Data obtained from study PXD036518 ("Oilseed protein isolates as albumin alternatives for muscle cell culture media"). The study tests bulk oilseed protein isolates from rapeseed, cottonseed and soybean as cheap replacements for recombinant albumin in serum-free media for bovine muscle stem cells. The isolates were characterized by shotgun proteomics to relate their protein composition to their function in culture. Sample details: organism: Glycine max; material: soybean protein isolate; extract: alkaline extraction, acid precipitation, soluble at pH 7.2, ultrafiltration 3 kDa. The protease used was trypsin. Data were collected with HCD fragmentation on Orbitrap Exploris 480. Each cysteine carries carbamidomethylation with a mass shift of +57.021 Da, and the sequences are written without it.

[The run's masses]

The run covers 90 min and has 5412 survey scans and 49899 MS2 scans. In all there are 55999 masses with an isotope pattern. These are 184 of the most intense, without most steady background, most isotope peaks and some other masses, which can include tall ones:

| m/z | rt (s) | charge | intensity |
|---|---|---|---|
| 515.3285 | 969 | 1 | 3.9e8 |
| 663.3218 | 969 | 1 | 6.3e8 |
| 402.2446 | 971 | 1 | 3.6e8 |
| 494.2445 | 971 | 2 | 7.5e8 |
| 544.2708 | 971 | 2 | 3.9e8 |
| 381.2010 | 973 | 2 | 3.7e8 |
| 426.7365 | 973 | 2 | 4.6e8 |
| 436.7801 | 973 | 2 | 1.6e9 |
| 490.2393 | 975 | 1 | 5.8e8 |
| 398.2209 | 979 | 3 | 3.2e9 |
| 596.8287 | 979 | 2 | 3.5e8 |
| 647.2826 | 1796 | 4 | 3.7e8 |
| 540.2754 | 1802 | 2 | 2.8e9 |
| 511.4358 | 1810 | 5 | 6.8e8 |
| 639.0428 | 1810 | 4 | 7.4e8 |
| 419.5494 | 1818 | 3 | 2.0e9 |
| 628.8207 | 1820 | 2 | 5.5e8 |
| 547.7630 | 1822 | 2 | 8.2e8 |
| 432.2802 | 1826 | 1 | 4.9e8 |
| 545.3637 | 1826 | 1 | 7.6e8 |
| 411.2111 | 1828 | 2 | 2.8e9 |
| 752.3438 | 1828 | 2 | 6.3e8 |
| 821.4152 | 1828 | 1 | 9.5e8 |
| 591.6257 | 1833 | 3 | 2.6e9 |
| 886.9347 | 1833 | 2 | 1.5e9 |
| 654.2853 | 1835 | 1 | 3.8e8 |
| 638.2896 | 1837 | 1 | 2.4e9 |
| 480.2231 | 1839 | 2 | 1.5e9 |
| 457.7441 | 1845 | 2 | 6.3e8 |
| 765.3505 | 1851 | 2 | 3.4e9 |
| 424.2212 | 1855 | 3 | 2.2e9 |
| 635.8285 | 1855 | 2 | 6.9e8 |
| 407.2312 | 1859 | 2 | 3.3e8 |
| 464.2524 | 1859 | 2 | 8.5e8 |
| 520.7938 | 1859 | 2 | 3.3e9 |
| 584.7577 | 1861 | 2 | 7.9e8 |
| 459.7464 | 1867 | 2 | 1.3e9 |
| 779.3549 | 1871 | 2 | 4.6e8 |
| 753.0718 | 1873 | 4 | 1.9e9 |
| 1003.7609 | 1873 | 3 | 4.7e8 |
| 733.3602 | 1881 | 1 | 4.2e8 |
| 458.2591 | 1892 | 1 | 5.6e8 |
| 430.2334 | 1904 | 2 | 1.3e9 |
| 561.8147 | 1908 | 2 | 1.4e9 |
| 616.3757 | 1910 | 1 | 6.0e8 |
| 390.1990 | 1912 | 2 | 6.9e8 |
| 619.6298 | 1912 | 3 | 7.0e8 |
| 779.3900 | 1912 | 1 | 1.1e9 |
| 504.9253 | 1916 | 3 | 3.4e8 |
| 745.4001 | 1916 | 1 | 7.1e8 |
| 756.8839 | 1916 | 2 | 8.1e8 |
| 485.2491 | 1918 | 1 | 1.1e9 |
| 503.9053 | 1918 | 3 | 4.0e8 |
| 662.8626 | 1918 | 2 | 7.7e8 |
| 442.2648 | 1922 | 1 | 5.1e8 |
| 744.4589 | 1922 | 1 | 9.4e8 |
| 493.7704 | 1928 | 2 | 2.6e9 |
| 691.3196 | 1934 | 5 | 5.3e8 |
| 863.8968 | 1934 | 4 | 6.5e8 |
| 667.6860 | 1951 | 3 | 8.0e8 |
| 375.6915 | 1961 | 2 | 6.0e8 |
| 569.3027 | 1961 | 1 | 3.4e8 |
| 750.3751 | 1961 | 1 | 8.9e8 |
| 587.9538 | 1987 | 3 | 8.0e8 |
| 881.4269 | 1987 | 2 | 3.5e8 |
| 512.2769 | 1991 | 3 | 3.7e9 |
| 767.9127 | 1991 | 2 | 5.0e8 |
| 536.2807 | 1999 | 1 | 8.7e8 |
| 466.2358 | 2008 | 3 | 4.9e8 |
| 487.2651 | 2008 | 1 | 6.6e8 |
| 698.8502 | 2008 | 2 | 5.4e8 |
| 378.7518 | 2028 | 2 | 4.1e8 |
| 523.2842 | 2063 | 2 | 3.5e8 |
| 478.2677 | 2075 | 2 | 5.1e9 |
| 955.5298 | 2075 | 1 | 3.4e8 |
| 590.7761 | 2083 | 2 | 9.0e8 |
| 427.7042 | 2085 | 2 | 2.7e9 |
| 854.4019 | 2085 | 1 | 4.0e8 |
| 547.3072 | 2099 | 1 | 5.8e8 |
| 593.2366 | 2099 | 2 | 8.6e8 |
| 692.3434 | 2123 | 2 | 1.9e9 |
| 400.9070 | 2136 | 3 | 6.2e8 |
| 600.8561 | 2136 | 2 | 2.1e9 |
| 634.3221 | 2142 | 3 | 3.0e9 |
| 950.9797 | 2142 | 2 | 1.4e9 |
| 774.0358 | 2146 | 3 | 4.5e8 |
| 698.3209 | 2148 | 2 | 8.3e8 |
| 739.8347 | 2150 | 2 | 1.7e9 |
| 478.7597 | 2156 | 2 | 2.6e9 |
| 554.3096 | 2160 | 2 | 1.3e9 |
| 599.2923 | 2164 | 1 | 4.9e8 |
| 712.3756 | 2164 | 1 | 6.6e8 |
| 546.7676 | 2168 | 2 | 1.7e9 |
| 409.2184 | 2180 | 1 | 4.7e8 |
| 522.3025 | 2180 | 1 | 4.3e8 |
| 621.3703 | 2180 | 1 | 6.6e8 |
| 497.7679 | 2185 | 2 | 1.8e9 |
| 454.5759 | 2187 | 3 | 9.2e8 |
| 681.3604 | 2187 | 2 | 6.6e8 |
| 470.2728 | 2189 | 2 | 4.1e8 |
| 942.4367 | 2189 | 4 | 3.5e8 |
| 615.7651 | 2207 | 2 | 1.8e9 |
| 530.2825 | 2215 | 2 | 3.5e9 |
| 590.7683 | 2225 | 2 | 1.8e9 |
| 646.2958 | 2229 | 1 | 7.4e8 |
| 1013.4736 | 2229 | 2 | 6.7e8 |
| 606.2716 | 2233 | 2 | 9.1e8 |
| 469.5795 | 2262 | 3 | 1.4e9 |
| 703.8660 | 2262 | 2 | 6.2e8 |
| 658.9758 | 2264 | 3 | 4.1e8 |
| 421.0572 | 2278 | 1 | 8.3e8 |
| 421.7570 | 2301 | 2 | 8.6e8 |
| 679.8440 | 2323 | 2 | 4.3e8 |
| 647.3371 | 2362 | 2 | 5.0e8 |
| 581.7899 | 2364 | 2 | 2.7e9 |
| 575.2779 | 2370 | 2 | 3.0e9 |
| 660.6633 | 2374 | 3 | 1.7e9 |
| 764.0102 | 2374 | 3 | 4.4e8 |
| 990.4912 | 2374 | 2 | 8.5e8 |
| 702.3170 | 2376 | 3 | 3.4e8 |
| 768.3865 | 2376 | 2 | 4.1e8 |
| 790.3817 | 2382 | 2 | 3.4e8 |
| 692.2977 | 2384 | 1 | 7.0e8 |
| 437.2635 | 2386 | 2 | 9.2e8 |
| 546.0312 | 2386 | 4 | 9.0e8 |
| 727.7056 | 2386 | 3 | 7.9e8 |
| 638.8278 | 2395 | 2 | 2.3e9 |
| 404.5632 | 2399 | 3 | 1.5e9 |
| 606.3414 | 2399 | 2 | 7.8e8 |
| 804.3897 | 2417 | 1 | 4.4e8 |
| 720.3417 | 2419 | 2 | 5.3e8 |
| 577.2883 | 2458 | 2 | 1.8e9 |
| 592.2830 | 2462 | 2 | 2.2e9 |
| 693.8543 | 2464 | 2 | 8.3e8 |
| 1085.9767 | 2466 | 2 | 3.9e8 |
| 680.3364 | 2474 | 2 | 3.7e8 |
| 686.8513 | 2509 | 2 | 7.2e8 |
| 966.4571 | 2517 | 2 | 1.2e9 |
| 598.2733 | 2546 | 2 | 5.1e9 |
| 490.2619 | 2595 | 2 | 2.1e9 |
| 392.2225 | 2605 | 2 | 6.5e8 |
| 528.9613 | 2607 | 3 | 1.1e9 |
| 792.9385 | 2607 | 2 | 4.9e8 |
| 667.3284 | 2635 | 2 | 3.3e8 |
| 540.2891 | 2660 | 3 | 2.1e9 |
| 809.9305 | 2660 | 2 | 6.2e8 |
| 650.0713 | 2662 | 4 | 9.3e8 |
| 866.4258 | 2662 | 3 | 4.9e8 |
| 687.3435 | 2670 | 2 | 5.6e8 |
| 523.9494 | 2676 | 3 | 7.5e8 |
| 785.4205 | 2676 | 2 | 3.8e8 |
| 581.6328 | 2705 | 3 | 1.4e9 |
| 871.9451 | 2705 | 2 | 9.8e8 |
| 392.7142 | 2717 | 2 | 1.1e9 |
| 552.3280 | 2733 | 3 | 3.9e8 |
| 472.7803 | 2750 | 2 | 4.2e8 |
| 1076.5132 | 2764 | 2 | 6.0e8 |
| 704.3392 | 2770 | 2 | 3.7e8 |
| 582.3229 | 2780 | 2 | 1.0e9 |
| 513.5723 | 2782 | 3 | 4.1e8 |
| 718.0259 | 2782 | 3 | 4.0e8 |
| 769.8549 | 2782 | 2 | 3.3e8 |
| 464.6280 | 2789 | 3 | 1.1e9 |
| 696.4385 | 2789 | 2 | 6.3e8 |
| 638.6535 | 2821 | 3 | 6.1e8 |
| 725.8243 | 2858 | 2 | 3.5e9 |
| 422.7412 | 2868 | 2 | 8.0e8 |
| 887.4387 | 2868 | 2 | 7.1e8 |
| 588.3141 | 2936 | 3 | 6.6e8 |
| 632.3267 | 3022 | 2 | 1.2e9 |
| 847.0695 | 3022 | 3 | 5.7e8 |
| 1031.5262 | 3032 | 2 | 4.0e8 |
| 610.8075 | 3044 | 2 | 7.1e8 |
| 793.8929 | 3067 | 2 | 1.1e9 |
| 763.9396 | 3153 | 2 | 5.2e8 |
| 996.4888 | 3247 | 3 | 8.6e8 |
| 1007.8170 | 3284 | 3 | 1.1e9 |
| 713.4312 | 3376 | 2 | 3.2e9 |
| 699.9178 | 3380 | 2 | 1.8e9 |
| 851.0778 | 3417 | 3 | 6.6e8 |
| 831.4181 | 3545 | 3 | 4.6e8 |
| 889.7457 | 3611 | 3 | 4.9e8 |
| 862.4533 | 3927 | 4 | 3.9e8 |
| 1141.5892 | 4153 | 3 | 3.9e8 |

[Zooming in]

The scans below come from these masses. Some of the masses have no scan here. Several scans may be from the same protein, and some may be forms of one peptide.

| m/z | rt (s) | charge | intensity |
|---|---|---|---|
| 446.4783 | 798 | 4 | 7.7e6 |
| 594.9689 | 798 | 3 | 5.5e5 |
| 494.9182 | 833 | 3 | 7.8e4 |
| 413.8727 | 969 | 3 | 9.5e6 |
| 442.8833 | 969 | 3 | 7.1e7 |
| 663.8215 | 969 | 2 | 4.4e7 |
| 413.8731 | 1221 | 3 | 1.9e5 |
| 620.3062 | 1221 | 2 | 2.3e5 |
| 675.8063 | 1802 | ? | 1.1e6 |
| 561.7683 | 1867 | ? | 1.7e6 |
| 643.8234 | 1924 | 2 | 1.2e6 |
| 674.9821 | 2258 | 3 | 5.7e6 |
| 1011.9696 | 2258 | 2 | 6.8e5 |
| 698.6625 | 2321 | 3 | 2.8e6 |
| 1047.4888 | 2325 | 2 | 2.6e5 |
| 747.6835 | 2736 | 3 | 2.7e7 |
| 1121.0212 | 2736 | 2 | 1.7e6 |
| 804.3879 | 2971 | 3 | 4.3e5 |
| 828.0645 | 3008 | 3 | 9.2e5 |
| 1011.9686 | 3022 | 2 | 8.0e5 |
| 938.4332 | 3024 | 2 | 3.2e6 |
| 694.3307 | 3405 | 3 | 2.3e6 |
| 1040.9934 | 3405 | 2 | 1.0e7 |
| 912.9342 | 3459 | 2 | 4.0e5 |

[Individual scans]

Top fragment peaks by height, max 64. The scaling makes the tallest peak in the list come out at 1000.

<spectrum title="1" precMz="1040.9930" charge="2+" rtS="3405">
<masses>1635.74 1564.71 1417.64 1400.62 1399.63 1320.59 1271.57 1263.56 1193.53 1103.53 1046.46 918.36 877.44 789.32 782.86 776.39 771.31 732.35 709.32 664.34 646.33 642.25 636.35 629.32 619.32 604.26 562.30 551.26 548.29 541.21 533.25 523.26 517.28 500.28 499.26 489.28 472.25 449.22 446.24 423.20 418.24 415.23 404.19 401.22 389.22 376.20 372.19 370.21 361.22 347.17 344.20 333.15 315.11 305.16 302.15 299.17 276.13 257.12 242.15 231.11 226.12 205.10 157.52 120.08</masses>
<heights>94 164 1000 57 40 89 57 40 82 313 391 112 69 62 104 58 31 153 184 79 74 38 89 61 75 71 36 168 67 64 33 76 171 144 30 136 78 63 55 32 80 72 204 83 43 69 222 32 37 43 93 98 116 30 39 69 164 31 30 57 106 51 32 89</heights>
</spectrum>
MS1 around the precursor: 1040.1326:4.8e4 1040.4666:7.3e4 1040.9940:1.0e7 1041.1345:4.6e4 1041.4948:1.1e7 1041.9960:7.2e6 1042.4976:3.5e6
Possible identities:
* GAIGFAFPGCPETFEKPQQ	99%
From: Glycinin G5 (GY5, P04347)
Annotated peaks:
120.08,immonium F
205.10,internal-GF
226.12,internal-PQ
242.15,b3
257.12,y2-H2O
276.13,internal-GFA
299.17,b4
302.15,internal-FPG
315.11,internal-PGC
372.19,y3
389.22,internal-AIGF
418.24,a5
423.20,internal-GFAF
446.24,b5
489.28,a6
499.26,b6-H2O
500.28,y4
517.28,b6
541.21,internal-PGCPE
604.26,internal-PETFE
629.32,y5
636.35,a7
642.25,internal-PGCPET
646.33,b7-H2O
664.34,b7
709.32,y12 2+
732.35,internal-PETFEK
776.39,y6
782.86,y13 2+
877.44,y7
1103.53,y9
1263.56,y10
1320.59,y11
1399.63,y12-H2O
1400.62,y12-NH3
1417.64,y12
1564.71,y13
1635.74,y14

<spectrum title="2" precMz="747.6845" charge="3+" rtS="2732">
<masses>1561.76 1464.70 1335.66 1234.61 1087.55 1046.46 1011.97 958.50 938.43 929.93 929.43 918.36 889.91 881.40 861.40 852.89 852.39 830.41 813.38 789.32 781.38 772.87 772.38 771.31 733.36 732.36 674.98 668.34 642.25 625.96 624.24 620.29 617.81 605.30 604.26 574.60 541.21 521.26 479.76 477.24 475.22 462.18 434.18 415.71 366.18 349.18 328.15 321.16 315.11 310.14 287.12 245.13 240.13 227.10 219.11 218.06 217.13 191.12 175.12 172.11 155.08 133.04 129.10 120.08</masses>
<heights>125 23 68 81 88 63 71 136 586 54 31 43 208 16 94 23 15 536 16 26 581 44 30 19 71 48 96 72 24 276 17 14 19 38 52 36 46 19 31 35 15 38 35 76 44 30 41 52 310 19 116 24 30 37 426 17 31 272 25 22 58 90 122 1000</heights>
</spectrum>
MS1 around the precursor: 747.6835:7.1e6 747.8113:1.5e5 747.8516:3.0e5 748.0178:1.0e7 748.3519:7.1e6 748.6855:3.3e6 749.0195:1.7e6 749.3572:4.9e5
Possible identities:
* FAFPGCPETFEKPQQQSSR	99%
From: Glycinin G5 (GY5, P04347)
Annotated peaks:
120.08,immonium F
133.04,immonium C(cam)
155.08,internal-PG
175.12,y1
191.12,a2
217.13,internal-FP-CO
218.06,internal-GC
219.11,b2
227.10,internal-PE
245.13,internal-FP
310.14,internal-PET-H2O
315.11,internal-PGC
328.15,internal-PET
349.18,y3
366.18,b3
415.71,y7 2+
462.18,internal-FPGC
475.22,internal-PETF
477.24,y4
479.76,y8 2+
541.21,internal-PGCPE
604.26,internal-PETFE
605.30,y5
617.81,y10 2+
625.96,y16 3+
642.25,internal-PGCPET
668.34,y11 2+
674.98,y17 3+
732.36,internal-PETFEK
733.36,y6
772.38,y13-H2O 2+
772.87,y13-NH3 2+
781.38,y13 2+
813.38,y7-NH3
830.41,y7
852.39,y14-H2O 2+
852.89,y14-NH3 2+
861.40,y14 2+
881.40,y15-NH3 2+
889.91,y15 2+
929.43,y16-H2O 2+
929.93,y16-NH3 2+
938.43,y16 2+
958.50,y8
1011.97,y17 2+
1087.55,y9
1234.61,y10
1335.66,y11
1464.70,y12
1561.76,y13

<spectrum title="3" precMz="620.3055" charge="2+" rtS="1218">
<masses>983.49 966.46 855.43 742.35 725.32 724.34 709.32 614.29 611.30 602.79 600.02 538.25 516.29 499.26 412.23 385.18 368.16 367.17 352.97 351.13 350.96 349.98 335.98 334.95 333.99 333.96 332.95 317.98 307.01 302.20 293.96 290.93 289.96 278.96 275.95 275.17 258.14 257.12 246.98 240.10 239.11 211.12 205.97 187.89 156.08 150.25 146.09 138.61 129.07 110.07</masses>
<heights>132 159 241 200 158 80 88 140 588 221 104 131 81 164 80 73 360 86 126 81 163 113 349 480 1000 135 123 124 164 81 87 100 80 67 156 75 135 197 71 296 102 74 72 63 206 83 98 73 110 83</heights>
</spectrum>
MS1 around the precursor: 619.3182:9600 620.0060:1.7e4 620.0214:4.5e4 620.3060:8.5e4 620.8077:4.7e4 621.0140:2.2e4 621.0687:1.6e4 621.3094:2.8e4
Possible identities:
* QQQLQDSHQK	99%
From: Glycinin G5 (GY5, P04347)
Annotated peaks:
110.07,immonium H
239.11,b2-H2O
240.10,b2-NH3
257.12,b2
258.14,y2-NH3
275.17,y2
367.17,b3-H2O
368.16,b3-NH3
385.18,b3
412.23,y3
499.26,y4
538.25,b9-H2O 2+
611.30,prec-H2O 2+
614.29,y5
725.32,y6-NH3
742.35,y6
855.43,y7
966.46,y8-NH3
983.49,y8

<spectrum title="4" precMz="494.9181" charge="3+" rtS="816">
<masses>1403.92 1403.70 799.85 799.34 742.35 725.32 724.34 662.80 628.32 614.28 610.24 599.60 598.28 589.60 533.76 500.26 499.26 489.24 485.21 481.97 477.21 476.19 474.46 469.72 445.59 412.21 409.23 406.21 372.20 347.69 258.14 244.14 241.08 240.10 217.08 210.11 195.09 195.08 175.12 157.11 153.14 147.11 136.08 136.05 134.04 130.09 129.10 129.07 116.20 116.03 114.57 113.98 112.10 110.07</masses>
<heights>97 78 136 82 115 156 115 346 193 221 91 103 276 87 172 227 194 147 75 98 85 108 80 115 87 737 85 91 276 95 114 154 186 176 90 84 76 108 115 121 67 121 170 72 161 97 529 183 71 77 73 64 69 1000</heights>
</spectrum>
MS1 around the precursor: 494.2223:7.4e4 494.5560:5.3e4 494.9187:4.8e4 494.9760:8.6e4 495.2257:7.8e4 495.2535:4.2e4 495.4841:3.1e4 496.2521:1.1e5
Against scan 3, the neutral mass is about 243.14 Da heavier. Recurring here: scan 3's y4, y5 and y6. Shifted by that mass: that scan's b2 to 500.26 (b4 here), b3 to 628.32 (b5 here).
Possible identities:
* RSQQQLQDSHQK	99%
From: Glycinin G5 (GY5, P04347)
Annotated peaks:
110.07,immonium H
129.10,y1-H2O
130.09,y1-NH3
147.11,y1
244.14,b2
258.14,y2-NH3
372.20,b3
489.24,prec-NH3 3+
499.26,y4
500.26,b4
614.28,y5
628.32,b5
724.34,y6-H2O
725.32,y6-NH3
742.35,y6

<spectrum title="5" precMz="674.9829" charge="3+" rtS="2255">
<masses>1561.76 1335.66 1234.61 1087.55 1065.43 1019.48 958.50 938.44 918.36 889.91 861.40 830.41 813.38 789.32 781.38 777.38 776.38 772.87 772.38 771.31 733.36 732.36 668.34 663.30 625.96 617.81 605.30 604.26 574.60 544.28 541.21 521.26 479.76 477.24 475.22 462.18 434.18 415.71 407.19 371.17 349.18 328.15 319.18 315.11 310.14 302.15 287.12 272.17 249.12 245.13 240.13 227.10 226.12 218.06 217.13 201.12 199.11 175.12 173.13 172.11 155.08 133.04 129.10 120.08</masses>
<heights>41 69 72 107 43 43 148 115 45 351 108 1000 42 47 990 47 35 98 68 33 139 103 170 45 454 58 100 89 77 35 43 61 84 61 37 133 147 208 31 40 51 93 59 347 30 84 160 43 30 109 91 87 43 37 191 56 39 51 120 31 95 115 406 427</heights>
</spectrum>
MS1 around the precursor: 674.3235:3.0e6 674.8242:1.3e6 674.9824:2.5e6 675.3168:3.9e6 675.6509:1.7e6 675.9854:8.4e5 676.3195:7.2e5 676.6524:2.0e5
Compared with scan 2, this peptide measures about 218.10 Da lighter. The peaks in common include that scan's y11, y11 2+, y13, y13 2+, y14 2+, y15 2+, y16 2+ and y16 3+.
Possible identities:
* FPGCPETFEKPQQQSSR	99%
From: Glycinin G5 (GY5, P04347)
Annotated peaks:
120.08,immonium F
133.04,immonium C(cam)
155.08,internal-PG
175.12,y1
199.11,internal-PE-CO
217.13,a2
218.06,internal-GC
226.12,internal-PQ
227.10,internal-PE
245.13,b2
249.12,internal-TF
302.15,b3
310.14,internal-PET-H2O
315.11,internal-PGC
328.15,internal-PET
349.18,y3
407.19,y7-NH3 2+
415.71,y7 2+
434.18,a4
462.18,b4
475.22,internal-PETF
477.24,y4
479.76,y8 2+
541.21,internal-PGCPE
544.28,y9 2+
574.60,y14 3+
604.26,internal-PETFE
605.30,y5
617.81,y10 2+
625.96,y16 3+
668.34,y11 2+
732.36,internal-PETFEK
733.36,y6
771.31,b7-H2O
772.38,y13-H2O 2+
772.87,y13-NH3 2+
781.38,y13 2+
789.32,b7
813.38,y7-NH3
830.41,y7
861.40,y14 2+
889.91,y15 2+
938.44,y16 2+
958.50,y8
1065.43,b9
1087.55,y9
1234.61,y10
1335.66,y11
1561.76,y13

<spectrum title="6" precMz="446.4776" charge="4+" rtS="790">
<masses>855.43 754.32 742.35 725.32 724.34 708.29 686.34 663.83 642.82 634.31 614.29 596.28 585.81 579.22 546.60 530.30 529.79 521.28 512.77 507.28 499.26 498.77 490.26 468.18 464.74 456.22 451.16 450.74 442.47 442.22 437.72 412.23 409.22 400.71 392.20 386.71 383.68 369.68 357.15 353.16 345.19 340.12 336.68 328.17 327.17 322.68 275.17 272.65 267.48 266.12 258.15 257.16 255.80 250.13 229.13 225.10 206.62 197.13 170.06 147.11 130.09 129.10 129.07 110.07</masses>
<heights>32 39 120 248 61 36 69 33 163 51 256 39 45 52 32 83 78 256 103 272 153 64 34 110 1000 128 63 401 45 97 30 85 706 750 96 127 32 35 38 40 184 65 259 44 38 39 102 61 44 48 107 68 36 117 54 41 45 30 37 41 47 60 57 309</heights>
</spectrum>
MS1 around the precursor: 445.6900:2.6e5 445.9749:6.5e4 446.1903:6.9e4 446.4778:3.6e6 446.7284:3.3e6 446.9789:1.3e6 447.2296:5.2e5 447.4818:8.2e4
Against scan 4, the neutral mass is about 300.15 Da heavier. Shared peaks include that scan's y1, y4, y5 and y6.
Possible identities:
* RGSRSQQQLQDSHQK	99%
From: Glycinin G5 (GY5, P04347)
Annotated peaks:
110.07,immonium H
129.10,y1-H2O
130.09,y1-NH3
147.11,y1
206.62,y3 2+
225.10,internal-SH
229.13,b4 2+
250.13,y4 2+
257.16,y2-H2O
258.15,y2-NH3
266.12,internal-HQ
267.48,b7 3+
272.65,b5 2+
275.17,y2
328.17,b6-NH3 2+
336.68,b6 2+
340.12,internal-DSH
353.16,internal-SHQ
392.20,b7-NH3 2+
400.71,b7 2+
412.23,y3
442.22,prec-NH3 4+
442.47,prec-NH3 4+ isotope
456.22,b8-NH3 2+
464.74,b8 2+
468.18,internal-QDSH
499.26,y4
512.77,b9-NH3 2+
521.28,b9 2+
596.28,y5-H2O
614.29,y5
634.31,b11-NH3 2+
642.82,b11 2+
663.83,y11 2+
686.34,b12 2+
724.34,y6-H2O
725.32,y6-NH3
742.35,y6
855.43,y7

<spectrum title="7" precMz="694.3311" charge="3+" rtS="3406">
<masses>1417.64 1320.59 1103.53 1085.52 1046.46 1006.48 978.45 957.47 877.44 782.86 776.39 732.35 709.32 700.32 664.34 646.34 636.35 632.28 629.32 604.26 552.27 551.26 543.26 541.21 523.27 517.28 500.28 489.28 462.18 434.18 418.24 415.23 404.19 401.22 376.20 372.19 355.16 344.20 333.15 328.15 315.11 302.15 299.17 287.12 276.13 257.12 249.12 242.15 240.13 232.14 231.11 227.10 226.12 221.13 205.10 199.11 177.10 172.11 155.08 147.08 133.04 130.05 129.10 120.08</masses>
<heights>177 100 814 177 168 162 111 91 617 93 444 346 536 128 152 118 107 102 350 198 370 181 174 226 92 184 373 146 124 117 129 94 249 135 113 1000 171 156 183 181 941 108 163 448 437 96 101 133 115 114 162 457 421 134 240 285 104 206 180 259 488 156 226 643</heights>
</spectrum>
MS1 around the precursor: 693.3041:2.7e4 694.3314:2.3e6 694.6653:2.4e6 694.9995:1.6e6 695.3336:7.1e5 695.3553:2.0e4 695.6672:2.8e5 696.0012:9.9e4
Same neutral mass as scan 1, at another charge and at about the same time. Recurring here: that scan's y5, y6, y7, y9, y11, y12, y12 2+ and y13 2+.
Possible identities:
* GAIGFAFPGCPETFEKPQQ	99%
From: Glycinin G5 (GY5, P04347)
Annotated peaks:
120.08,immonium F
130.05,y1-NH3
133.04,immonium C(cam)
147.08,y1
155.08,internal-PG
177.10,internal-GF-CO
199.11,internal-PE-CO
205.10,internal-GF
221.13,internal-TF-CO
226.12,internal-PQ
227.10,internal-PE
231.11,internal-TF-H2O
242.15,b3
249.12,internal-TF
257.12,y2-H2O
276.13,internal-GFA
299.17,b4
302.15,internal-FPG
315.11,internal-PGC
328.15,internal-PET
355.16,y3-NH3
372.19,y3
462.18,internal-FPGC
489.28,a6
500.28,y4
517.28,b6
541.21,internal-PGCPE
543.26,y9-H2O 2+
552.27,y9 2+
604.26,internal-PETFE
629.32,y5
632.28,y10 2+
636.35,a7
646.34,b7-H2O
664.34,b7
700.32,y12-H2O 2+
709.32,y12 2+
732.35,internal-PETFEK
776.39,y6
782.86,y13 2+
877.44,y7
978.45,b10
1006.48,y8
1085.52,y9-H2O
1103.53,y9
1320.59,y11
1417.64,y12

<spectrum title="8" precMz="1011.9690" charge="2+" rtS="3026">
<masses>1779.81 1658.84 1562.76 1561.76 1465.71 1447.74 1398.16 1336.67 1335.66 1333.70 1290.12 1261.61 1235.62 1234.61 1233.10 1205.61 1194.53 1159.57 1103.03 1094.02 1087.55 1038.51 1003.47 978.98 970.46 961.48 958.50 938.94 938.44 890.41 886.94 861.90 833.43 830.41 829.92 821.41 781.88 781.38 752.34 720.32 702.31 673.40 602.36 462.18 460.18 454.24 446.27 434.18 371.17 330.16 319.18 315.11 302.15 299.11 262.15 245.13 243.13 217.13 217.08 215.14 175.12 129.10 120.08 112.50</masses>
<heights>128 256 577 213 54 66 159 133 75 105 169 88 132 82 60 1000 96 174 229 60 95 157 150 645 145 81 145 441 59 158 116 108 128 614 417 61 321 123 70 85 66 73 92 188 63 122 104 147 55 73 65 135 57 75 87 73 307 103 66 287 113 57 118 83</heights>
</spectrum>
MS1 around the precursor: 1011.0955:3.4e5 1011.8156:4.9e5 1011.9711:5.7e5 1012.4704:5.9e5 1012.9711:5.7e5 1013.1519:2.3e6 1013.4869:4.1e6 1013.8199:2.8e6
Same neutral mass as scan 5, at another charge, but 13 min later. Shared peaks include that scan's y7, y8, y9, y10, y11, y13, y13 2+ and y16 2+.
Possible identities:
* FPGCPETFEKPQQQSSR	99%
From: Glycinin G5 (GY5, P04347)
Annotated peaks:
120.08,immonium F
175.12,y1
217.13,a2
245.13,b2
262.15,y2
302.15,b3
315.11,internal-PGC
434.18,a4
462.18,b4
781.38,y13 2+
830.41,y7
938.44,y16 2+
958.50,y8
1087.55,y9
1234.61,y10
1335.66,y11
1561.76,y13

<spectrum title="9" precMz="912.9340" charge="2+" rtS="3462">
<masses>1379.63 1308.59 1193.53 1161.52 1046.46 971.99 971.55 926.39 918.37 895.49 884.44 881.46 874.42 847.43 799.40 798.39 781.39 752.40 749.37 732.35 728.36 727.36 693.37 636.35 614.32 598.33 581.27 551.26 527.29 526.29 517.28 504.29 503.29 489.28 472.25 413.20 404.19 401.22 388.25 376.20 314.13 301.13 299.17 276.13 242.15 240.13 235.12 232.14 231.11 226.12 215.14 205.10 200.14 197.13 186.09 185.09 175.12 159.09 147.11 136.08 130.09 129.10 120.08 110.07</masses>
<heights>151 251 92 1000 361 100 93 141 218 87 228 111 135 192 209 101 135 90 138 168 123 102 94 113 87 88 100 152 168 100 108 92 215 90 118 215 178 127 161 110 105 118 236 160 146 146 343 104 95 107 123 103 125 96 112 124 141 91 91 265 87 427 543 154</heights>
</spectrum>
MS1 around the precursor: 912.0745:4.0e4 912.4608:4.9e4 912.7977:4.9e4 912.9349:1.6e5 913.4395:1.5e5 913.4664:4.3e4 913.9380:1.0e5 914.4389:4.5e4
Against scan 1, the neutral mass is about 256.12 Da lighter. Recurring here: scan 1's b3, b4 and b6. Shifted by that mass, divided by the ion's charge: that scan's y9 to 847.43 (y7 here), y12 to 1161.52 (y10 here), y12 2+ to 581.27 (y10 2+ here), y13 to 1308.59 (y11 here), y14 to 1379.63 (y12 here).
Possible identities:
* GAIGFAFPGCPETFEKP	90%
From: Glycinin G5 (GY5, P04347)
Annotated peaks:
120.08,immonium F
242.15,b3
276.13,internal-GFA
299.17,b4
489.28,a6
517.28,b6
581.27,y10 2+
732.35,y6-H2O
847.43,y7
1046.46,y9-H2O
1161.52,y10
1308.59,y11
1379.63,y12

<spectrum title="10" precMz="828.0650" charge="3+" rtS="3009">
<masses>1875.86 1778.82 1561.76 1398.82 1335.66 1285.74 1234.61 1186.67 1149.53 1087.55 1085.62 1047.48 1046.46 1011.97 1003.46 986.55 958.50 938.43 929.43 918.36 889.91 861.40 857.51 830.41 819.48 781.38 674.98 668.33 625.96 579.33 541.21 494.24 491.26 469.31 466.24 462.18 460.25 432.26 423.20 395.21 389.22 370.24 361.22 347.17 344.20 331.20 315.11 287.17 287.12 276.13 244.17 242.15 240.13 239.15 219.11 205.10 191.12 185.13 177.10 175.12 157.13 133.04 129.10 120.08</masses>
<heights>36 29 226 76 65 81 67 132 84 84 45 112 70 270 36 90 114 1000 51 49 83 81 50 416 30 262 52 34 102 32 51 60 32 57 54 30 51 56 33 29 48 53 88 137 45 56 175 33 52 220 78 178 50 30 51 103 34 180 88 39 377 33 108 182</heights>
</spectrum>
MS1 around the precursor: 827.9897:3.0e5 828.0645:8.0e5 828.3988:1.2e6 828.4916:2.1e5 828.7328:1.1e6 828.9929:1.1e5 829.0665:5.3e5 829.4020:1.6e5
Compared with scan 2, this peptide measures about 241.14 Da heavier. Shared peaks include that scan's y11, y11 2+, y13, y13 2+, y14 2+, y15 2+, y16 2+ and y17 2+. Shifted by that mass: scan 2's b2 to 460.25 (b5 here).
Possible identities:
* AIGFAFPGCPETFEKPQQQSSR	99%
From: Glycinin G5 (GY5, P04347)
Annotated peaks:
120.08,immonium F
133.04,immonium C(cam)
157.13,a2
175.12,y1
177.10,internal-GF-CO
185.13,b2
191.12,internal-FA-CO
205.10,internal-GF
219.11,internal-FA
242.15,b3
276.13,internal-GFA
315.11,internal-PGC
361.22,a4
389.22,b4
423.20,internal-GFAF
432.26,a5
460.25,b5
462.18,internal-FPGC
541.21,internal-PGCPE
668.33,y11 2+
781.38,y13 2+
830.41,y7
861.40,y14 2+
889.91,y15 2+
929.43,y16-H2O 2+
938.43,y16 2+
958.50,y8
1011.97,y17 2+
1047.48,y18 2+
1087.55,y9
1149.53,y20 2+
1234.61,y10
1335.66,y11
1561.76,y13
1778.82,y15
1875.86,y16

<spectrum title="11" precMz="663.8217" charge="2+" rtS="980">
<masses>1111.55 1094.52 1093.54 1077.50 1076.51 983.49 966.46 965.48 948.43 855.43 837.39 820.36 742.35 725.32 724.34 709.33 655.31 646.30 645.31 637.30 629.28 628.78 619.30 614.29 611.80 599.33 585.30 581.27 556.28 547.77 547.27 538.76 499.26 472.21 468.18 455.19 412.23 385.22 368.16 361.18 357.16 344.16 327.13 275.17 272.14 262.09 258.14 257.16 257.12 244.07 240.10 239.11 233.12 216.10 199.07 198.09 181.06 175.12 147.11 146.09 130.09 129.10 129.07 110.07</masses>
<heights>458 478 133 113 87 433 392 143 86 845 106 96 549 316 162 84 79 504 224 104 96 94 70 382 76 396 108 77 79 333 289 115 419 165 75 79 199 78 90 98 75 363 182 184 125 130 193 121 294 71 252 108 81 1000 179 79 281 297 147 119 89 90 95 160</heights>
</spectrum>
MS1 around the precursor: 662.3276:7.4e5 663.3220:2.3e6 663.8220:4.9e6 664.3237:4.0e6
Against scan 3, the neutral mass is about 87.03 Da heavier. Shared peaks include scan 3's y2, y3, y4, y5, y6, y7 and y8. Moved by the same mass: that scan's b2 to 344.16 (b3 here), b3 to 472.21 (b4 here).
Possible identities:
* SQQQLQDSHQK	99%
From: Glycinin G5 (GY5, P04347)
Annotated peaks:
110.07,immonium H
129.10,y1-H2O
130.09,y1-NH3
147.11,y1
198.09,b2-H2O
199.07,b2-NH3
216.10,b2
257.12,internal-QQ
257.16,y2-H2O
258.14,y2-NH3
275.17,y2
327.13,b3-NH3
344.16,b3
412.23,y3
455.19,b4-NH3
468.18,internal-QDSH
472.21,b4
499.26,y4
547.27,y9-H2O 2+
547.77,y9-NH3 2+
556.28,y9 2+
585.30,b5
611.80,y10-NH3 2+
614.29,y5
655.31,prec-NH3 2+
724.34,y6-H2O
725.32,y6-NH3
742.35,y6
855.43,y7
965.48,y8-H2O
966.46,y8-NH3
983.49,y8
1093.54,y9-H2O
1094.52,y9-NH3
1111.55,y9

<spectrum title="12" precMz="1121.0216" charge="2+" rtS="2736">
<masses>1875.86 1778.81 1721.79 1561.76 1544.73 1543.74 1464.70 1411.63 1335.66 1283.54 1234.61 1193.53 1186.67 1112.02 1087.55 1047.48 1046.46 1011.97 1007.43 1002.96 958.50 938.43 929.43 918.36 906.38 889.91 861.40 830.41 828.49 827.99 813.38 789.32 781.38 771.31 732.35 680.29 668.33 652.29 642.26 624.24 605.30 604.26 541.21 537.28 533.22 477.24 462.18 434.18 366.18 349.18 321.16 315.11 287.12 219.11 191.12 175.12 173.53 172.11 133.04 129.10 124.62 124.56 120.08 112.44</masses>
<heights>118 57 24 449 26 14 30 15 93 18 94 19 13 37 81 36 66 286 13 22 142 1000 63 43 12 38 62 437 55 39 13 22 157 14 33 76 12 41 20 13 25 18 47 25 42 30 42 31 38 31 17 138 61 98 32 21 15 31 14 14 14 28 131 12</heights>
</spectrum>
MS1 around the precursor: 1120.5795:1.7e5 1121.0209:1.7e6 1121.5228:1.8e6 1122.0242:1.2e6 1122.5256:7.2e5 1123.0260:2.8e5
Same neutral mass as scan 2, at another charge and at about the same time. Shared peaks include scan 2's y11 2+, y12, y13, y13 2+, y14 2+, y15 2+, y16 2+ and y17 2+.
Possible identities:
* FAFPGCPETFEKPQQQSSR	99%
From: Glycinin G5 (GY5, P04347)
Annotated peaks:
120.08,immonium F
133.04,immonium C(cam)
175.12,y1
191.12,a2
219.11,b2
315.11,internal-PGC
349.18,y3
366.18,b3
462.18,internal-FPGC
477.24,y4
541.21,internal-PGCPE
604.26,internal-PETFE
605.30,y5
642.26,internal-PGCPET
652.29,a6
668.33,y11 2+
680.29,b6
732.35,internal-PETFEK
781.38,y13 2+
813.38,y7-NH3
830.41,y7
861.40,y14 2+
889.91,y15 2+
906.38,b8
929.43,y16-H2O 2+
938.43,y16 2+
958.50,y8
1002.96,y17-H2O 2+
1007.43,b9
1011.97,y17 2+
1047.48,y18 2+
1087.55,y9
1112.02,prec-H2O 2+
1234.61,y10
1283.54,b11
1335.66,y11
1411.63,b12
1464.70,y12
1543.74,y13-H2O
1544.73,y13-NH3
1561.76,y13
1721.79,y14
1778.81,y15
1875.86,y16

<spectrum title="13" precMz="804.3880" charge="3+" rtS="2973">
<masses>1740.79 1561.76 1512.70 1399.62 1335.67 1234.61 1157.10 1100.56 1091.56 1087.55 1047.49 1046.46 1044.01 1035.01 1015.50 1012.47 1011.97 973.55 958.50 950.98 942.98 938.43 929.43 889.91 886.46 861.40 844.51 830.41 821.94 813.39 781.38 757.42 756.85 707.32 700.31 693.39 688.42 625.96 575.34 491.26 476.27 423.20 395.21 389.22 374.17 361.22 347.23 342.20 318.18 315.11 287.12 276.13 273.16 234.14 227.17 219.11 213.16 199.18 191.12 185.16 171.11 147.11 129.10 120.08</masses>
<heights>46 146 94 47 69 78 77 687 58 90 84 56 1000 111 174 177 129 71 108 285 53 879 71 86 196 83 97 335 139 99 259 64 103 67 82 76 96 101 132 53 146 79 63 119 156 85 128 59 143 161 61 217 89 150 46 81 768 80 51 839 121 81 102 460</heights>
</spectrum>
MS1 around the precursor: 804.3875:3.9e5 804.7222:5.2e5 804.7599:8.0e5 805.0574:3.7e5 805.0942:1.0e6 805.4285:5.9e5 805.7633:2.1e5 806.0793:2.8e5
Relative to scan 10, the neutral mass is about 71.03 Da lighter. Shared peaks include that scan's y11, y13, y13 2+, y14 2+, y15 2+, y16 2+, y17 2+ and y18 2+. Shifted by that mass: scan 10's b3 to 171.11 (b2 here), b4 to 318.18 (b3 here), b5 to 389.22 (b4 here).
Possible identities:
* IGFAFPGCPETFEKPQQQSSR	99%
From: Glycinin G5 (GY5, P04347)
Annotated peaks:
120.08,immonium F
171.11,b2
276.13,internal-GFA
315.11,internal-PGC
318.18,b3
361.22,a4
389.22,b4
423.20,internal-GFAF
781.38,y13 2+
813.39,y7-NH3
830.41,y7
861.40,y14 2+
889.91,y15 2+
929.43,b9-H2O
938.43,y16 2+
958.50,y8
1011.97,y17 2+
1012.47,y17 2+ isotope
1047.49,y18 2+
1087.55,y9
1234.61,y10
1335.67,y11
1561.76,y13

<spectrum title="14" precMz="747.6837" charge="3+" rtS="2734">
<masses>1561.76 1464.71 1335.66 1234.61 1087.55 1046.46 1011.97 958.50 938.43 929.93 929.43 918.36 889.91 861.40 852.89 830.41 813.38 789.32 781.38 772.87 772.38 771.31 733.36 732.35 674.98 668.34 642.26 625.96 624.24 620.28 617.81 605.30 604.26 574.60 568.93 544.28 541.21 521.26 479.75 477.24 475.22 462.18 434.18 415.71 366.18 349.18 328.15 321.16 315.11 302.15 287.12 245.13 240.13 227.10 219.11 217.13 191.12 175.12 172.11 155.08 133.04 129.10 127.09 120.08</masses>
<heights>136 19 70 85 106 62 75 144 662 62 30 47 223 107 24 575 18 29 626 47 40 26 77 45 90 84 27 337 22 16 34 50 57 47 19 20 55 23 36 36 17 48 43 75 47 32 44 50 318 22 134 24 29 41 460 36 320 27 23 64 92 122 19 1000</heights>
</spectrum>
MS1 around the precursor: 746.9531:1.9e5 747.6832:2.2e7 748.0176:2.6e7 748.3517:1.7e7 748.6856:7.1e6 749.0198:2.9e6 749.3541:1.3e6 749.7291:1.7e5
Same neutral mass as scan 12, at another charge and at about the same time. The peaks in common include that scan's y11 2+, y12, y13, y13 2+, y14 2+, y15 2+, y16 2+ and y17 2+.
Possible identities:
* FAFPGCPETFEKPQQQSSR	99%
From: Glycinin G5 (GY5, P04347)
Annotated peaks:
120.08,immonium F
127.09,internal-PG-CO
133.04,immonium C(cam)
155.08,internal-PG
175.12,y1
191.12,a2
217.13,internal-FP-CO
219.11,b2
227.10,internal-PE
245.13,internal-FP
302.15,internal-FPG
315.11,internal-PGC
328.15,internal-PET
349.18,y3
366.18,b3
415.71,y7 2+
462.18,internal-FPGC
475.22,internal-PETF
477.24,y4
479.75,y8 2+
541.21,internal-PGCPE
544.28,y9 2+
604.26,internal-PETFE
605.30,y5
617.81,y10 2+
625.96,y16 3+
642.26,internal-PGCPET
668.34,y11 2+
674.98,y17 3+
732.35,internal-PETFEK
733.36,y6
772.38,y13-H2O 2+
772.87,y13-NH3 2+
781.38,y13 2+
813.38,y7-NH3
830.41,y7
852.89,y14-NH3 2+
861.40,y14 2+
889.91,y15 2+
929.43,y16-H2O 2+
929.93,y16-NH3 2+
938.43,y16 2+
958.50,y8
1011.97,y17 2+
1087.55,y9
1234.61,y10
1335.66,y11
1464.71,y12
1561.76,y13

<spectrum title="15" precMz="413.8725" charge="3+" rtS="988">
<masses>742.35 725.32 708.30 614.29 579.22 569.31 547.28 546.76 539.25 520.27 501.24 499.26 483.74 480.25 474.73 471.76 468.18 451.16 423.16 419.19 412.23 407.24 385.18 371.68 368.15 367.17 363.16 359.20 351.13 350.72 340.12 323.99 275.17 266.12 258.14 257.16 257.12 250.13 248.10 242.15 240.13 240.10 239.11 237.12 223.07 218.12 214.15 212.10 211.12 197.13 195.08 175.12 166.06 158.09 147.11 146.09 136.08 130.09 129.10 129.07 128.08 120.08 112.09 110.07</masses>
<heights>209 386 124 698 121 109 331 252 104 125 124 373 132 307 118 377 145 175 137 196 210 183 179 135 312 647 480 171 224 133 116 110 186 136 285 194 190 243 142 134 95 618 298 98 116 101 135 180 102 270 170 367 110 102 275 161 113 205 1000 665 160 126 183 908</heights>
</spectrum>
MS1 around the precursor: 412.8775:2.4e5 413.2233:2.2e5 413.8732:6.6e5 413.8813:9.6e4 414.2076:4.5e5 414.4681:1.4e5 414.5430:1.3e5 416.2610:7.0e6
The same neutral mass as scan 3, in a different charge state, but 4 min earlier. Shared peaks include that scan's b2, b3, y2, y3, y4, y5 and y6.
Possible identities:
* QQQLQDSHQK	99%
From: Glycinin G5 (GY5, P04347)
Annotated peaks:
110.07,immonium H
129.10,y1-H2O
130.09,y1-NH3
147.11,y1
214.15,internal-QL-CO
239.11,b2-H2O
240.10,b2-NH3
242.15,internal-QL
250.13,y4 2+
257.12,b2
257.16,y2-H2O
258.14,y2-NH3
266.12,internal-HQ
275.17,y2
340.12,internal-DSH
363.16,y6-NH3 2+
367.17,b3-H2O
368.15,b3-NH3
371.68,y6 2+
385.18,b3
412.23,y3
468.18,internal-QDSH
480.25,b4-H2O
483.74,y8-NH3 2+
499.26,y4
547.28,y9-H2O 2+
614.29,y5
725.32,y6-NH3
742.35,y6

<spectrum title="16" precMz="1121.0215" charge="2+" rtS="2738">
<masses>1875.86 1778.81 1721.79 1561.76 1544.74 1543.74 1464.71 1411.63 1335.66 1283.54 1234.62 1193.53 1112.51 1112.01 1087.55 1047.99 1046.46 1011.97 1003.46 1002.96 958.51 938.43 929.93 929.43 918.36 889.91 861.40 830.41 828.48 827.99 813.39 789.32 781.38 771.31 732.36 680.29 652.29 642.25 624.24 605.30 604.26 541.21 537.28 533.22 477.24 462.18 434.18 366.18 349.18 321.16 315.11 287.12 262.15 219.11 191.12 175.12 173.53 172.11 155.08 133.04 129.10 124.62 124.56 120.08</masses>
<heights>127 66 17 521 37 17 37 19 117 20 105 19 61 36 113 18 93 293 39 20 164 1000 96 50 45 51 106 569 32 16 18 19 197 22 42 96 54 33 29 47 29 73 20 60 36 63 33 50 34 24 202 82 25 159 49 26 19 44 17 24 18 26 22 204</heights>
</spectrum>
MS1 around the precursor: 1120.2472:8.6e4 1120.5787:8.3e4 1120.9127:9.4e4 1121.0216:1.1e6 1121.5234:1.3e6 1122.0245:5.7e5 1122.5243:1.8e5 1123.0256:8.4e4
Same precursor as scan 12 and at about the same time. Recurring here: scan 12's y13 2+, y14, y14 2+, y15, y15 2+, y16, y16 2+ and y17 2+.
Possible identities:
* FAFPGCPETFEKPQQQSSR	99%
From: Glycinin G5 (GY5, P04347)
Annotated peaks:
120.08,immonium F
133.04,immonium C(cam)
155.08,internal-PG
175.12,y1
191.12,a2
219.11,b2
262.15,y2
315.11,internal-PGC
349.18,y3
366.18,b3
462.18,internal-FPGC
477.24,y4
541.21,internal-PGCPE
604.26,internal-PETFE
605.30,y5
642.25,internal-PGCPET
652.29,a6
680.29,b6
732.36,internal-PETFEK
781.38,y13 2+
813.39,y7-NH3
830.41,y7
861.40,y14 2+
889.91,y15 2+
929.43,y16-H2O 2+
929.93,y16-NH3 2+
938.43,y16 2+
958.51,y8
1002.96,y17-H2O 2+
1003.46,y17-NH3 2+
1011.97,y17 2+
1087.55,y9
1112.01,prec-H2O 2+
1112.51,prec-NH3 2+
1234.62,y10
1283.54,b11
1335.66,y11
1411.63,b12
1464.71,y12
1543.74,y13-H2O
1544.74,y13-NH3
1561.76,y13
1721.79,y14
1778.81,y15
1875.86,y16

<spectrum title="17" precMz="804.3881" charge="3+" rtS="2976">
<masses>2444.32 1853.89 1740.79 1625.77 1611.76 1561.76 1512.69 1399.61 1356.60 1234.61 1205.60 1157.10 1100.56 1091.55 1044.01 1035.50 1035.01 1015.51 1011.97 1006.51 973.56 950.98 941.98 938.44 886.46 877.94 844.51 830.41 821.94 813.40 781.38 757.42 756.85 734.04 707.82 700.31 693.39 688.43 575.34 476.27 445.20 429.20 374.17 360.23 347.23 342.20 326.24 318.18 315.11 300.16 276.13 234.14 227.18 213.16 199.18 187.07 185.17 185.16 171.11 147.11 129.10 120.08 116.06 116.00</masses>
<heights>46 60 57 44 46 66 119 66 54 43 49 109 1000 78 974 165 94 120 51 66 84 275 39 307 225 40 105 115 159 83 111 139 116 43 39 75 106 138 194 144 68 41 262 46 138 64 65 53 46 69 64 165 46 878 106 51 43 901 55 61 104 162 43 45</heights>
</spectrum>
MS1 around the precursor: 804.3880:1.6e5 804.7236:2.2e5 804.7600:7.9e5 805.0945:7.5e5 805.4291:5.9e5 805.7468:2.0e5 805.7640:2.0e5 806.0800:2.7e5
Same precursor as scan 13 and at about the same time. The peaks in common include scan 13's b2, b3, y7, y10, y13, y13 2+, y16 2+ and y17 2+.
Possible identities:
* IGFAFPGCPETFEKPQQQSSR	90%
From: Glycinin G5 (GY5, P04347)
Annotated peaks:
120.08,immonium F
171.11,b2
318.18,b3
781.38,y13 2+
830.41,y7
938.44,y16 2+
1011.97,y17 2+
1234.61,y10
1561.76,y13

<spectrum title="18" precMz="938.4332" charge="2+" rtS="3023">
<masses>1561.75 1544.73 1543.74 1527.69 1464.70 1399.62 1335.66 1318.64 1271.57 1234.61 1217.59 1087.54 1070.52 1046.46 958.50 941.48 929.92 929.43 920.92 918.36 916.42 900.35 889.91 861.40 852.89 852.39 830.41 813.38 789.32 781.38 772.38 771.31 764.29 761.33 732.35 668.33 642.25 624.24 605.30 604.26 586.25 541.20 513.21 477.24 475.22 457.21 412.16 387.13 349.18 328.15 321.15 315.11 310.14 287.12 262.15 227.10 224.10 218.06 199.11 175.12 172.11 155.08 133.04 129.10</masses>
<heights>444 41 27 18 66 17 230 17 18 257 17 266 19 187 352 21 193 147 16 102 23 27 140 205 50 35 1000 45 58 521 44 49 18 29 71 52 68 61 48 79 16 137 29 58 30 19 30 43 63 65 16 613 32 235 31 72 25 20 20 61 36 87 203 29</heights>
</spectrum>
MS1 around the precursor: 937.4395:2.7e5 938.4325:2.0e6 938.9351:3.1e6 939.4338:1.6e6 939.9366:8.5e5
Against scan 8, this peptide measures about 147.07 Da lighter. Recurring here: scan 8's y2, y7, y8, y9, y10, y11, y13 and y13 2+. Moved by the same mass: scan 8's b3 to 155.08 (b2 here), b4 to 315.11 (b3 here).
Possible identities:
* PGCPETFEKPQQQSSR	99%
From: Glycinin G5 (GY5, P04347)
Annotated peaks:
133.04,immonium C(cam)
155.08,b2
175.12,y1
199.11,internal-PE-CO
218.06,internal-GC
227.10,internal-PE
262.15,y2
287.12,a3
310.14,internal-PET-H2O
315.11,b3
328.15,internal-PET
349.18,y3
387.13,internal-CPE
412.16,b4
475.22,internal-PETF
477.24,y4
513.21,a5
541.20,b5
604.26,internal-PETFE
605.30,y5
624.24,b6-H2O
642.25,b6
668.33,y11 2+
732.35,internal-PETFEK
761.33,a7
771.31,b7-H2O
772.38,y13-H2O 2+
781.38,y13 2+
789.32,b7
813.38,y7-NH3
830.41,y7
852.39,y14-H2O 2+
852.89,y14-NH3 2+
861.40,y14 2+
889.91,y15 2+
900.35,b8-H2O
918.36,b8
929.43,prec-H2O 2+
929.92,prec-NH3 2+
941.48,y8-NH3
958.50,y8
1046.46,b9
1070.52,y9-NH3
1087.54,y9
1217.59,y10-NH3
1234.61,y10
1271.57,b11
1318.64,y11-NH3
1335.66,y11
1399.62,b12
1464.70,y12
1527.69,b13
1543.74,y13-H2O
1544.73,y13-NH3
1561.75,y13

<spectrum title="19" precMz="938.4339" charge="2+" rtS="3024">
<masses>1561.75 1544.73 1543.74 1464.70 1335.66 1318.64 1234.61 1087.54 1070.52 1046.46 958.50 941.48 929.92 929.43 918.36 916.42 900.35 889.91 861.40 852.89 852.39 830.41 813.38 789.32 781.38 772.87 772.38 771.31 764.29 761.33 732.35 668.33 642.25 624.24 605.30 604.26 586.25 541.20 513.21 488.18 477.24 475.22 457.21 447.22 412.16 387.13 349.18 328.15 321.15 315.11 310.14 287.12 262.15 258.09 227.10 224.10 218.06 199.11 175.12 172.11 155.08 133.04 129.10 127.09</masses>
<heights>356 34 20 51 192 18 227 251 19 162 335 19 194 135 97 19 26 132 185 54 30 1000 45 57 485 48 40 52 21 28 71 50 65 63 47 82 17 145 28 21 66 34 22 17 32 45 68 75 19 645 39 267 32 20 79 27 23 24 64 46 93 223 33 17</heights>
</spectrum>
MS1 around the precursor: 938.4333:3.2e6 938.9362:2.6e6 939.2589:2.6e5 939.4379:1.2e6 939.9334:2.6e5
The same precursor as scan 18 and at about the same time. Shared peaks include scan 18's y10, y11, y11 2+, y12, y13, y13 2+, y14 2+ and y15 2+.
Possible identities:
* PGCPETFEKPQQQSSR	99%
From: Glycinin G5 (GY5, P04347)
Annotated peaks:
127.09,a2
133.04,immonium C(cam)
155.08,b2
175.12,y1
199.11,internal-PE-CO
218.06,internal-GC
227.10,internal-PE
258.09,internal-CP
262.15,y2
287.12,a3
310.14,internal-PET-H2O
315.11,b3
328.15,internal-PET
349.18,y3
387.13,internal-CPE
412.16,b4
475.22,internal-PETF
477.24,y4
488.18,internal-CPET
513.21,a5
541.20,b5
604.26,internal-PETFE
624.24,b6-H2O
642.25,b6
668.33,y11 2+
732.35,internal-PETFEK
761.33,a7
771.31,b7-H2O
772.38,y13-H2O 2+
772.87,y13-NH3 2+
781.38,y13 2+
789.32,b7
813.38,y7-NH3
830.41,y7
852.39,y14-H2O 2+
852.89,y14-NH3 2+
861.40,y14 2+
889.91,y15 2+
900.35,b8-H2O
918.36,b8
929.43,prec-H2O 2+
929.92,prec-NH3 2+
941.48,y8-NH3
958.50,y8
1046.46,b9
1070.52,y9-NH3
1087.54,y9
1234.61,y10
1318.64,y11-NH3
1335.66,y11
1464.70,y12
1543.74,y13-H2O
1544.73,y13-NH3
1561.75,y13

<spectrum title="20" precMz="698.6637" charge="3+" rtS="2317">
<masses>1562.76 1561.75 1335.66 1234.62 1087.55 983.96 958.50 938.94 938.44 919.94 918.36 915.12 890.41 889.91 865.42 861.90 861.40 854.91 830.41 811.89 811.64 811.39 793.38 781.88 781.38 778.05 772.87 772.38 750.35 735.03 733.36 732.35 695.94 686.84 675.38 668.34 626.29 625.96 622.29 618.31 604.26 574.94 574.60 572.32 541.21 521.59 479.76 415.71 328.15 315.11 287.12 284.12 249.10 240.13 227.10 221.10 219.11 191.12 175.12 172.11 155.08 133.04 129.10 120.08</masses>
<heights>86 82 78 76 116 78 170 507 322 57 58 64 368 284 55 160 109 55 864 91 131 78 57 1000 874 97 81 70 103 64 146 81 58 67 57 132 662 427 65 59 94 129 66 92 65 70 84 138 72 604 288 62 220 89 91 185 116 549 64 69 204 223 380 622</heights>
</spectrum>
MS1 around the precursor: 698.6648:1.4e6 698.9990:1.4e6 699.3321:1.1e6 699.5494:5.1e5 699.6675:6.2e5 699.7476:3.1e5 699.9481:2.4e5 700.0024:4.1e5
Against scan 5, this peptide measures about 71.04 Da heavier. Recurring here: that scan's y11, y11 2+, y13, y13 2+, y14 2+, y15 2+, y16 2+ and y16 3+.
Possible identities:
* AFPGCPETFEKPQQQSSR	99%
From: Glycinin G5 (GY5, P04347)
Annotated peaks:
120.08,immonium F
133.04,immonium C(cam)
175.12,y1
191.12,a2
219.11,b2
315.11,internal-PGC
328.15,internal-PET
415.71,y7 2+
479.76,y8 2+
541.21,internal-PGCPE
604.26,internal-PETFE
625.96,y16 3+
626.29,y16 3+ isotope
668.34,y11 2+
732.35,internal-PETFEK
733.36,y6
772.38,y13-H2O 2+
772.87,y13-NH3 2+
781.38,y13 2+
781.88,y13 2+ isotope
830.41,y7
861.40,y14 2+
861.90,y14 2+ isotope
889.91,y15 2+
890.41,y15 2+ isotope
938.44,y16 2+
938.94,y16 2+ isotope
958.50,y8
1087.55,y9
1234.62,y10
1335.66,y11
1561.75,y13
1562.76,y13 isotope

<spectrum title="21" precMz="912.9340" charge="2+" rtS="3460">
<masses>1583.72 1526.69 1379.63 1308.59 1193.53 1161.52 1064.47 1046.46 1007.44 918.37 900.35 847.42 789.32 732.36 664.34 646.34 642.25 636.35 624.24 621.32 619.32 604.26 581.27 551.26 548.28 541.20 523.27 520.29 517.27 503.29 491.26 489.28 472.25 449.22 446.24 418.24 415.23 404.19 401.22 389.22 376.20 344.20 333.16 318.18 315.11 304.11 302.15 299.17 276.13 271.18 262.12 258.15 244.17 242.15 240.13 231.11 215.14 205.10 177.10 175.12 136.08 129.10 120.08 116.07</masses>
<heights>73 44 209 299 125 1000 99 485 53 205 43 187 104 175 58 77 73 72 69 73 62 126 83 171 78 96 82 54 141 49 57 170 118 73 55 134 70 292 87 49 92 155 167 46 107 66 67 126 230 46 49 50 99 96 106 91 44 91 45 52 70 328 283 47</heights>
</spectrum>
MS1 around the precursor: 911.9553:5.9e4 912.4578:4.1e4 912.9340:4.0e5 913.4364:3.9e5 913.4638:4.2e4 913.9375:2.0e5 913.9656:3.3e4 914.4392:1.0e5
Same precursor as scan 9 and at about the same time. Recurring here: that scan's b3, b4, b6, y7, y10, y10 2+, y11 and y12.
Possible identities:
* GAIGFAFPGCPETFEKP	99%
From: Glycinin G5 (GY5, P04347)
Annotated peaks:
116.07,y1
120.08,immonium F
177.10,internal-GF-CO
205.10,internal-GF
240.13,internal-EK-H2O
242.15,b3
244.17,y2
258.15,internal-EK
271.18,a4
276.13,internal-GFA
299.17,b4
302.15,internal-FPG
315.11,internal-PGC
318.18,internal-IGF
389.22,internal-AIGF
418.24,a5
446.24,b5
489.28,a6
517.27,b6
541.20,internal-PGCPE
581.27,y10 2+
604.26,internal-PETFE
621.32,y5
636.35,a7
642.25,internal-PGCPET
646.34,b7-H2O
664.34,b7
732.36,y6-H2O
847.42,y7
1007.44,y8
1046.46,y9-H2O
1064.47,y9
1161.52,y10
1308.59,y11
1379.63,y12
1526.69,y13
1583.72,y14

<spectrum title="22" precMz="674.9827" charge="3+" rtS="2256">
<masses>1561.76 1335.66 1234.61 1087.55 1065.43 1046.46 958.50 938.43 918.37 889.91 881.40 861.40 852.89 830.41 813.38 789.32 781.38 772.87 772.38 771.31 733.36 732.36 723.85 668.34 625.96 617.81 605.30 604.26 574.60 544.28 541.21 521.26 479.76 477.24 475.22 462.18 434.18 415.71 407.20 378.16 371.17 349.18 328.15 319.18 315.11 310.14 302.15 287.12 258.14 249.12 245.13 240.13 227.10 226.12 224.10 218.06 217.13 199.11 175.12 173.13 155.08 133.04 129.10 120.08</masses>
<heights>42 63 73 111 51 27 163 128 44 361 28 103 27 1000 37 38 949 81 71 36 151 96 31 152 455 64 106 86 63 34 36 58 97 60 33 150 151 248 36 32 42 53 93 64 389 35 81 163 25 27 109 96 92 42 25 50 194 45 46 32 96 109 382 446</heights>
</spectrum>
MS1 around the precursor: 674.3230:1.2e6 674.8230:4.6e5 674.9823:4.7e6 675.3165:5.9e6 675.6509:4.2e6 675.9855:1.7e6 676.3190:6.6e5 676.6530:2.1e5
Same precursor as scan 5 and at about the same time. The peaks in common include scan 5's y11 2+, y13, y13 2+, y14 2+, y14 3+, y15 2+, y16 2+ and y16 3+.
Possible identities:
* FPGCPETFEKPQQQSSR	99%
From: Glycinin G5 (GY5, P04347)
Annotated peaks:
120.08,immonium F
133.04,immonium C(cam)
155.08,internal-PG
175.12,y1
199.11,internal-PE-CO
217.13,a2
218.06,internal-GC
226.12,internal-PQ
227.10,internal-PE
240.13,internal-EK-H2O
245.13,b2
249.12,internal-TF
258.14,internal-EK
302.15,b3
310.14,internal-PET-H2O
315.11,internal-PGC
328.15,internal-PET
349.18,y3
378.16,internal-ETF
407.20,y7-NH3 2+
415.71,y7 2+
434.18,a4
462.18,b4
475.22,internal-PETF
477.24,y4
479.76,y8 2+
541.21,internal-PGCPE
544.28,y9 2+
574.60,y14 3+
604.26,internal-PETFE
605.30,y5
617.81,y10 2+
625.96,y16 3+
668.34,y11 2+
723.85,y12-H2O 2+
732.36,internal-PETFEK
733.36,y6
771.31,b7-H2O
772.38,y13-H2O 2+
772.87,y13-NH3 2+
781.38,y13 2+
789.32,b7
813.38,y7-NH3
830.41,y7
852.89,y14-NH3 2+
861.40,y14 2+
881.40,b15 2+
889.91,y15 2+
938.43,y16 2+
958.50,y8
1065.43,b9
1087.55,y9
1234.61,y10
1335.66,y11
1561.76,y13

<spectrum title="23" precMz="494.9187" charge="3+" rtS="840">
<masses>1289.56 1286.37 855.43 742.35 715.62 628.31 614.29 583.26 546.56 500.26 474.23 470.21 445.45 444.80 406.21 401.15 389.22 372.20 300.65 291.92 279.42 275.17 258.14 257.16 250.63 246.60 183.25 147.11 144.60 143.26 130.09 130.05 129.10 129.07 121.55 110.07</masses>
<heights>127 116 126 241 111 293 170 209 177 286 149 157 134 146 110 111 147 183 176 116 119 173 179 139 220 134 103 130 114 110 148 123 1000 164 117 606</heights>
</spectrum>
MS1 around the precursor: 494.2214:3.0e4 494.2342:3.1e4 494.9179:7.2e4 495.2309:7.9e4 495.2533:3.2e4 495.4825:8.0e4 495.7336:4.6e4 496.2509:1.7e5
Same precursor as scan 4 and at about the same time. Shared peaks include that scan's b3, b4, b5, y1, y5 and y6.
Possible identities:
* RSQQQLQDSHQK	99%
From: Glycinin G5 (GY5, P04347)
Annotated peaks:
110.07,immonium H
129.10,y1-H2O
130.09,y1-NH3
147.11,y1
250.63,b4 2+
257.16,y2-H2O
258.14,y2-NH3
275.17,y2
372.20,b3
500.26,b4
614.29,y5
628.31,b5
742.35,y6
855.43,y7

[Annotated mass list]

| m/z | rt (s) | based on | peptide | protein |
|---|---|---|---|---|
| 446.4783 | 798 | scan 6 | RGSRSQQQLQDSHQK | GY5 |
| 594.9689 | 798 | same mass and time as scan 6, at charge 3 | RGSRSQQQLQDSHQK | GY5 |
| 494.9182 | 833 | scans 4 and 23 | RSQQQLQDSHQK | GY5 |
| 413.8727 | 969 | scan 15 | QQQLQDSHQK | GY5 |
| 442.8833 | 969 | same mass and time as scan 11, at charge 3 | SQQQLQDSHQK | GY5 |
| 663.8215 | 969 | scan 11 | SQQQLQDSHQK | GY5 |
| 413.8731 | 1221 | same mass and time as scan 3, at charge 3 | QQQLQDSHQK | GY5 |
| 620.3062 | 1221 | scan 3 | QQQLQDSHQK | GY5 |
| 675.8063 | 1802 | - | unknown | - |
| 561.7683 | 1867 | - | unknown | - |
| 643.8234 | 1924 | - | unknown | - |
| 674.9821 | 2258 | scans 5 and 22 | FPGCPETFEKPQQQSSR | GY5 |
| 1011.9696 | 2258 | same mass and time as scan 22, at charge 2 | FPGCPETFEKPQQQSSR | GY5 |
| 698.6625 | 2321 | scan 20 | AFPGCPETFEKPQQQSSR | GY5 |
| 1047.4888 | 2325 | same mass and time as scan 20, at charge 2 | AFPGCPETFEKPQQQSSR | GY5 |
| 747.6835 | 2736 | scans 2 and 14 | FAFPGCPETFEKPQQQSSR | GY5 |
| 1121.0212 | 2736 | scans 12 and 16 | FAFPGCPETFEKPQQQSSR | GY5 |
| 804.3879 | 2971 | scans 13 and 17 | IGFAFPGCPETFEKPQQQSSR | GY5 |
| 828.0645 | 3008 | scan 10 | AIGFAFPGCPETFEKPQQQSSR | GY5 |
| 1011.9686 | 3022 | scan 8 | FPGCPETFEKPQQQSSR | GY5 |
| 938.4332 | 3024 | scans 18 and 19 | PGCPETFEKPQQQSSR | GY5 |
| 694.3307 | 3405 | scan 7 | GAIGFAFPGCPETFEKPQQ | GY5 |
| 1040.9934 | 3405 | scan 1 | GAIGFAFPGCPETFEKPQQ | GY5 |
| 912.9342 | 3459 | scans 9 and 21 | GAIGFAFPGCPETFEKP | GY5 |

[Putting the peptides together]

- Scans 1, 2, 3, 4, 5, 6, 7, 8, 9, 10, 11, 12, 13, 14, 15, 16, 17, 18, 19, 20, 21, 22 and 23: 12 peptides of Glycinin G5 (GY5, P04347). These scans cover residues 100-137 of its 516 residues.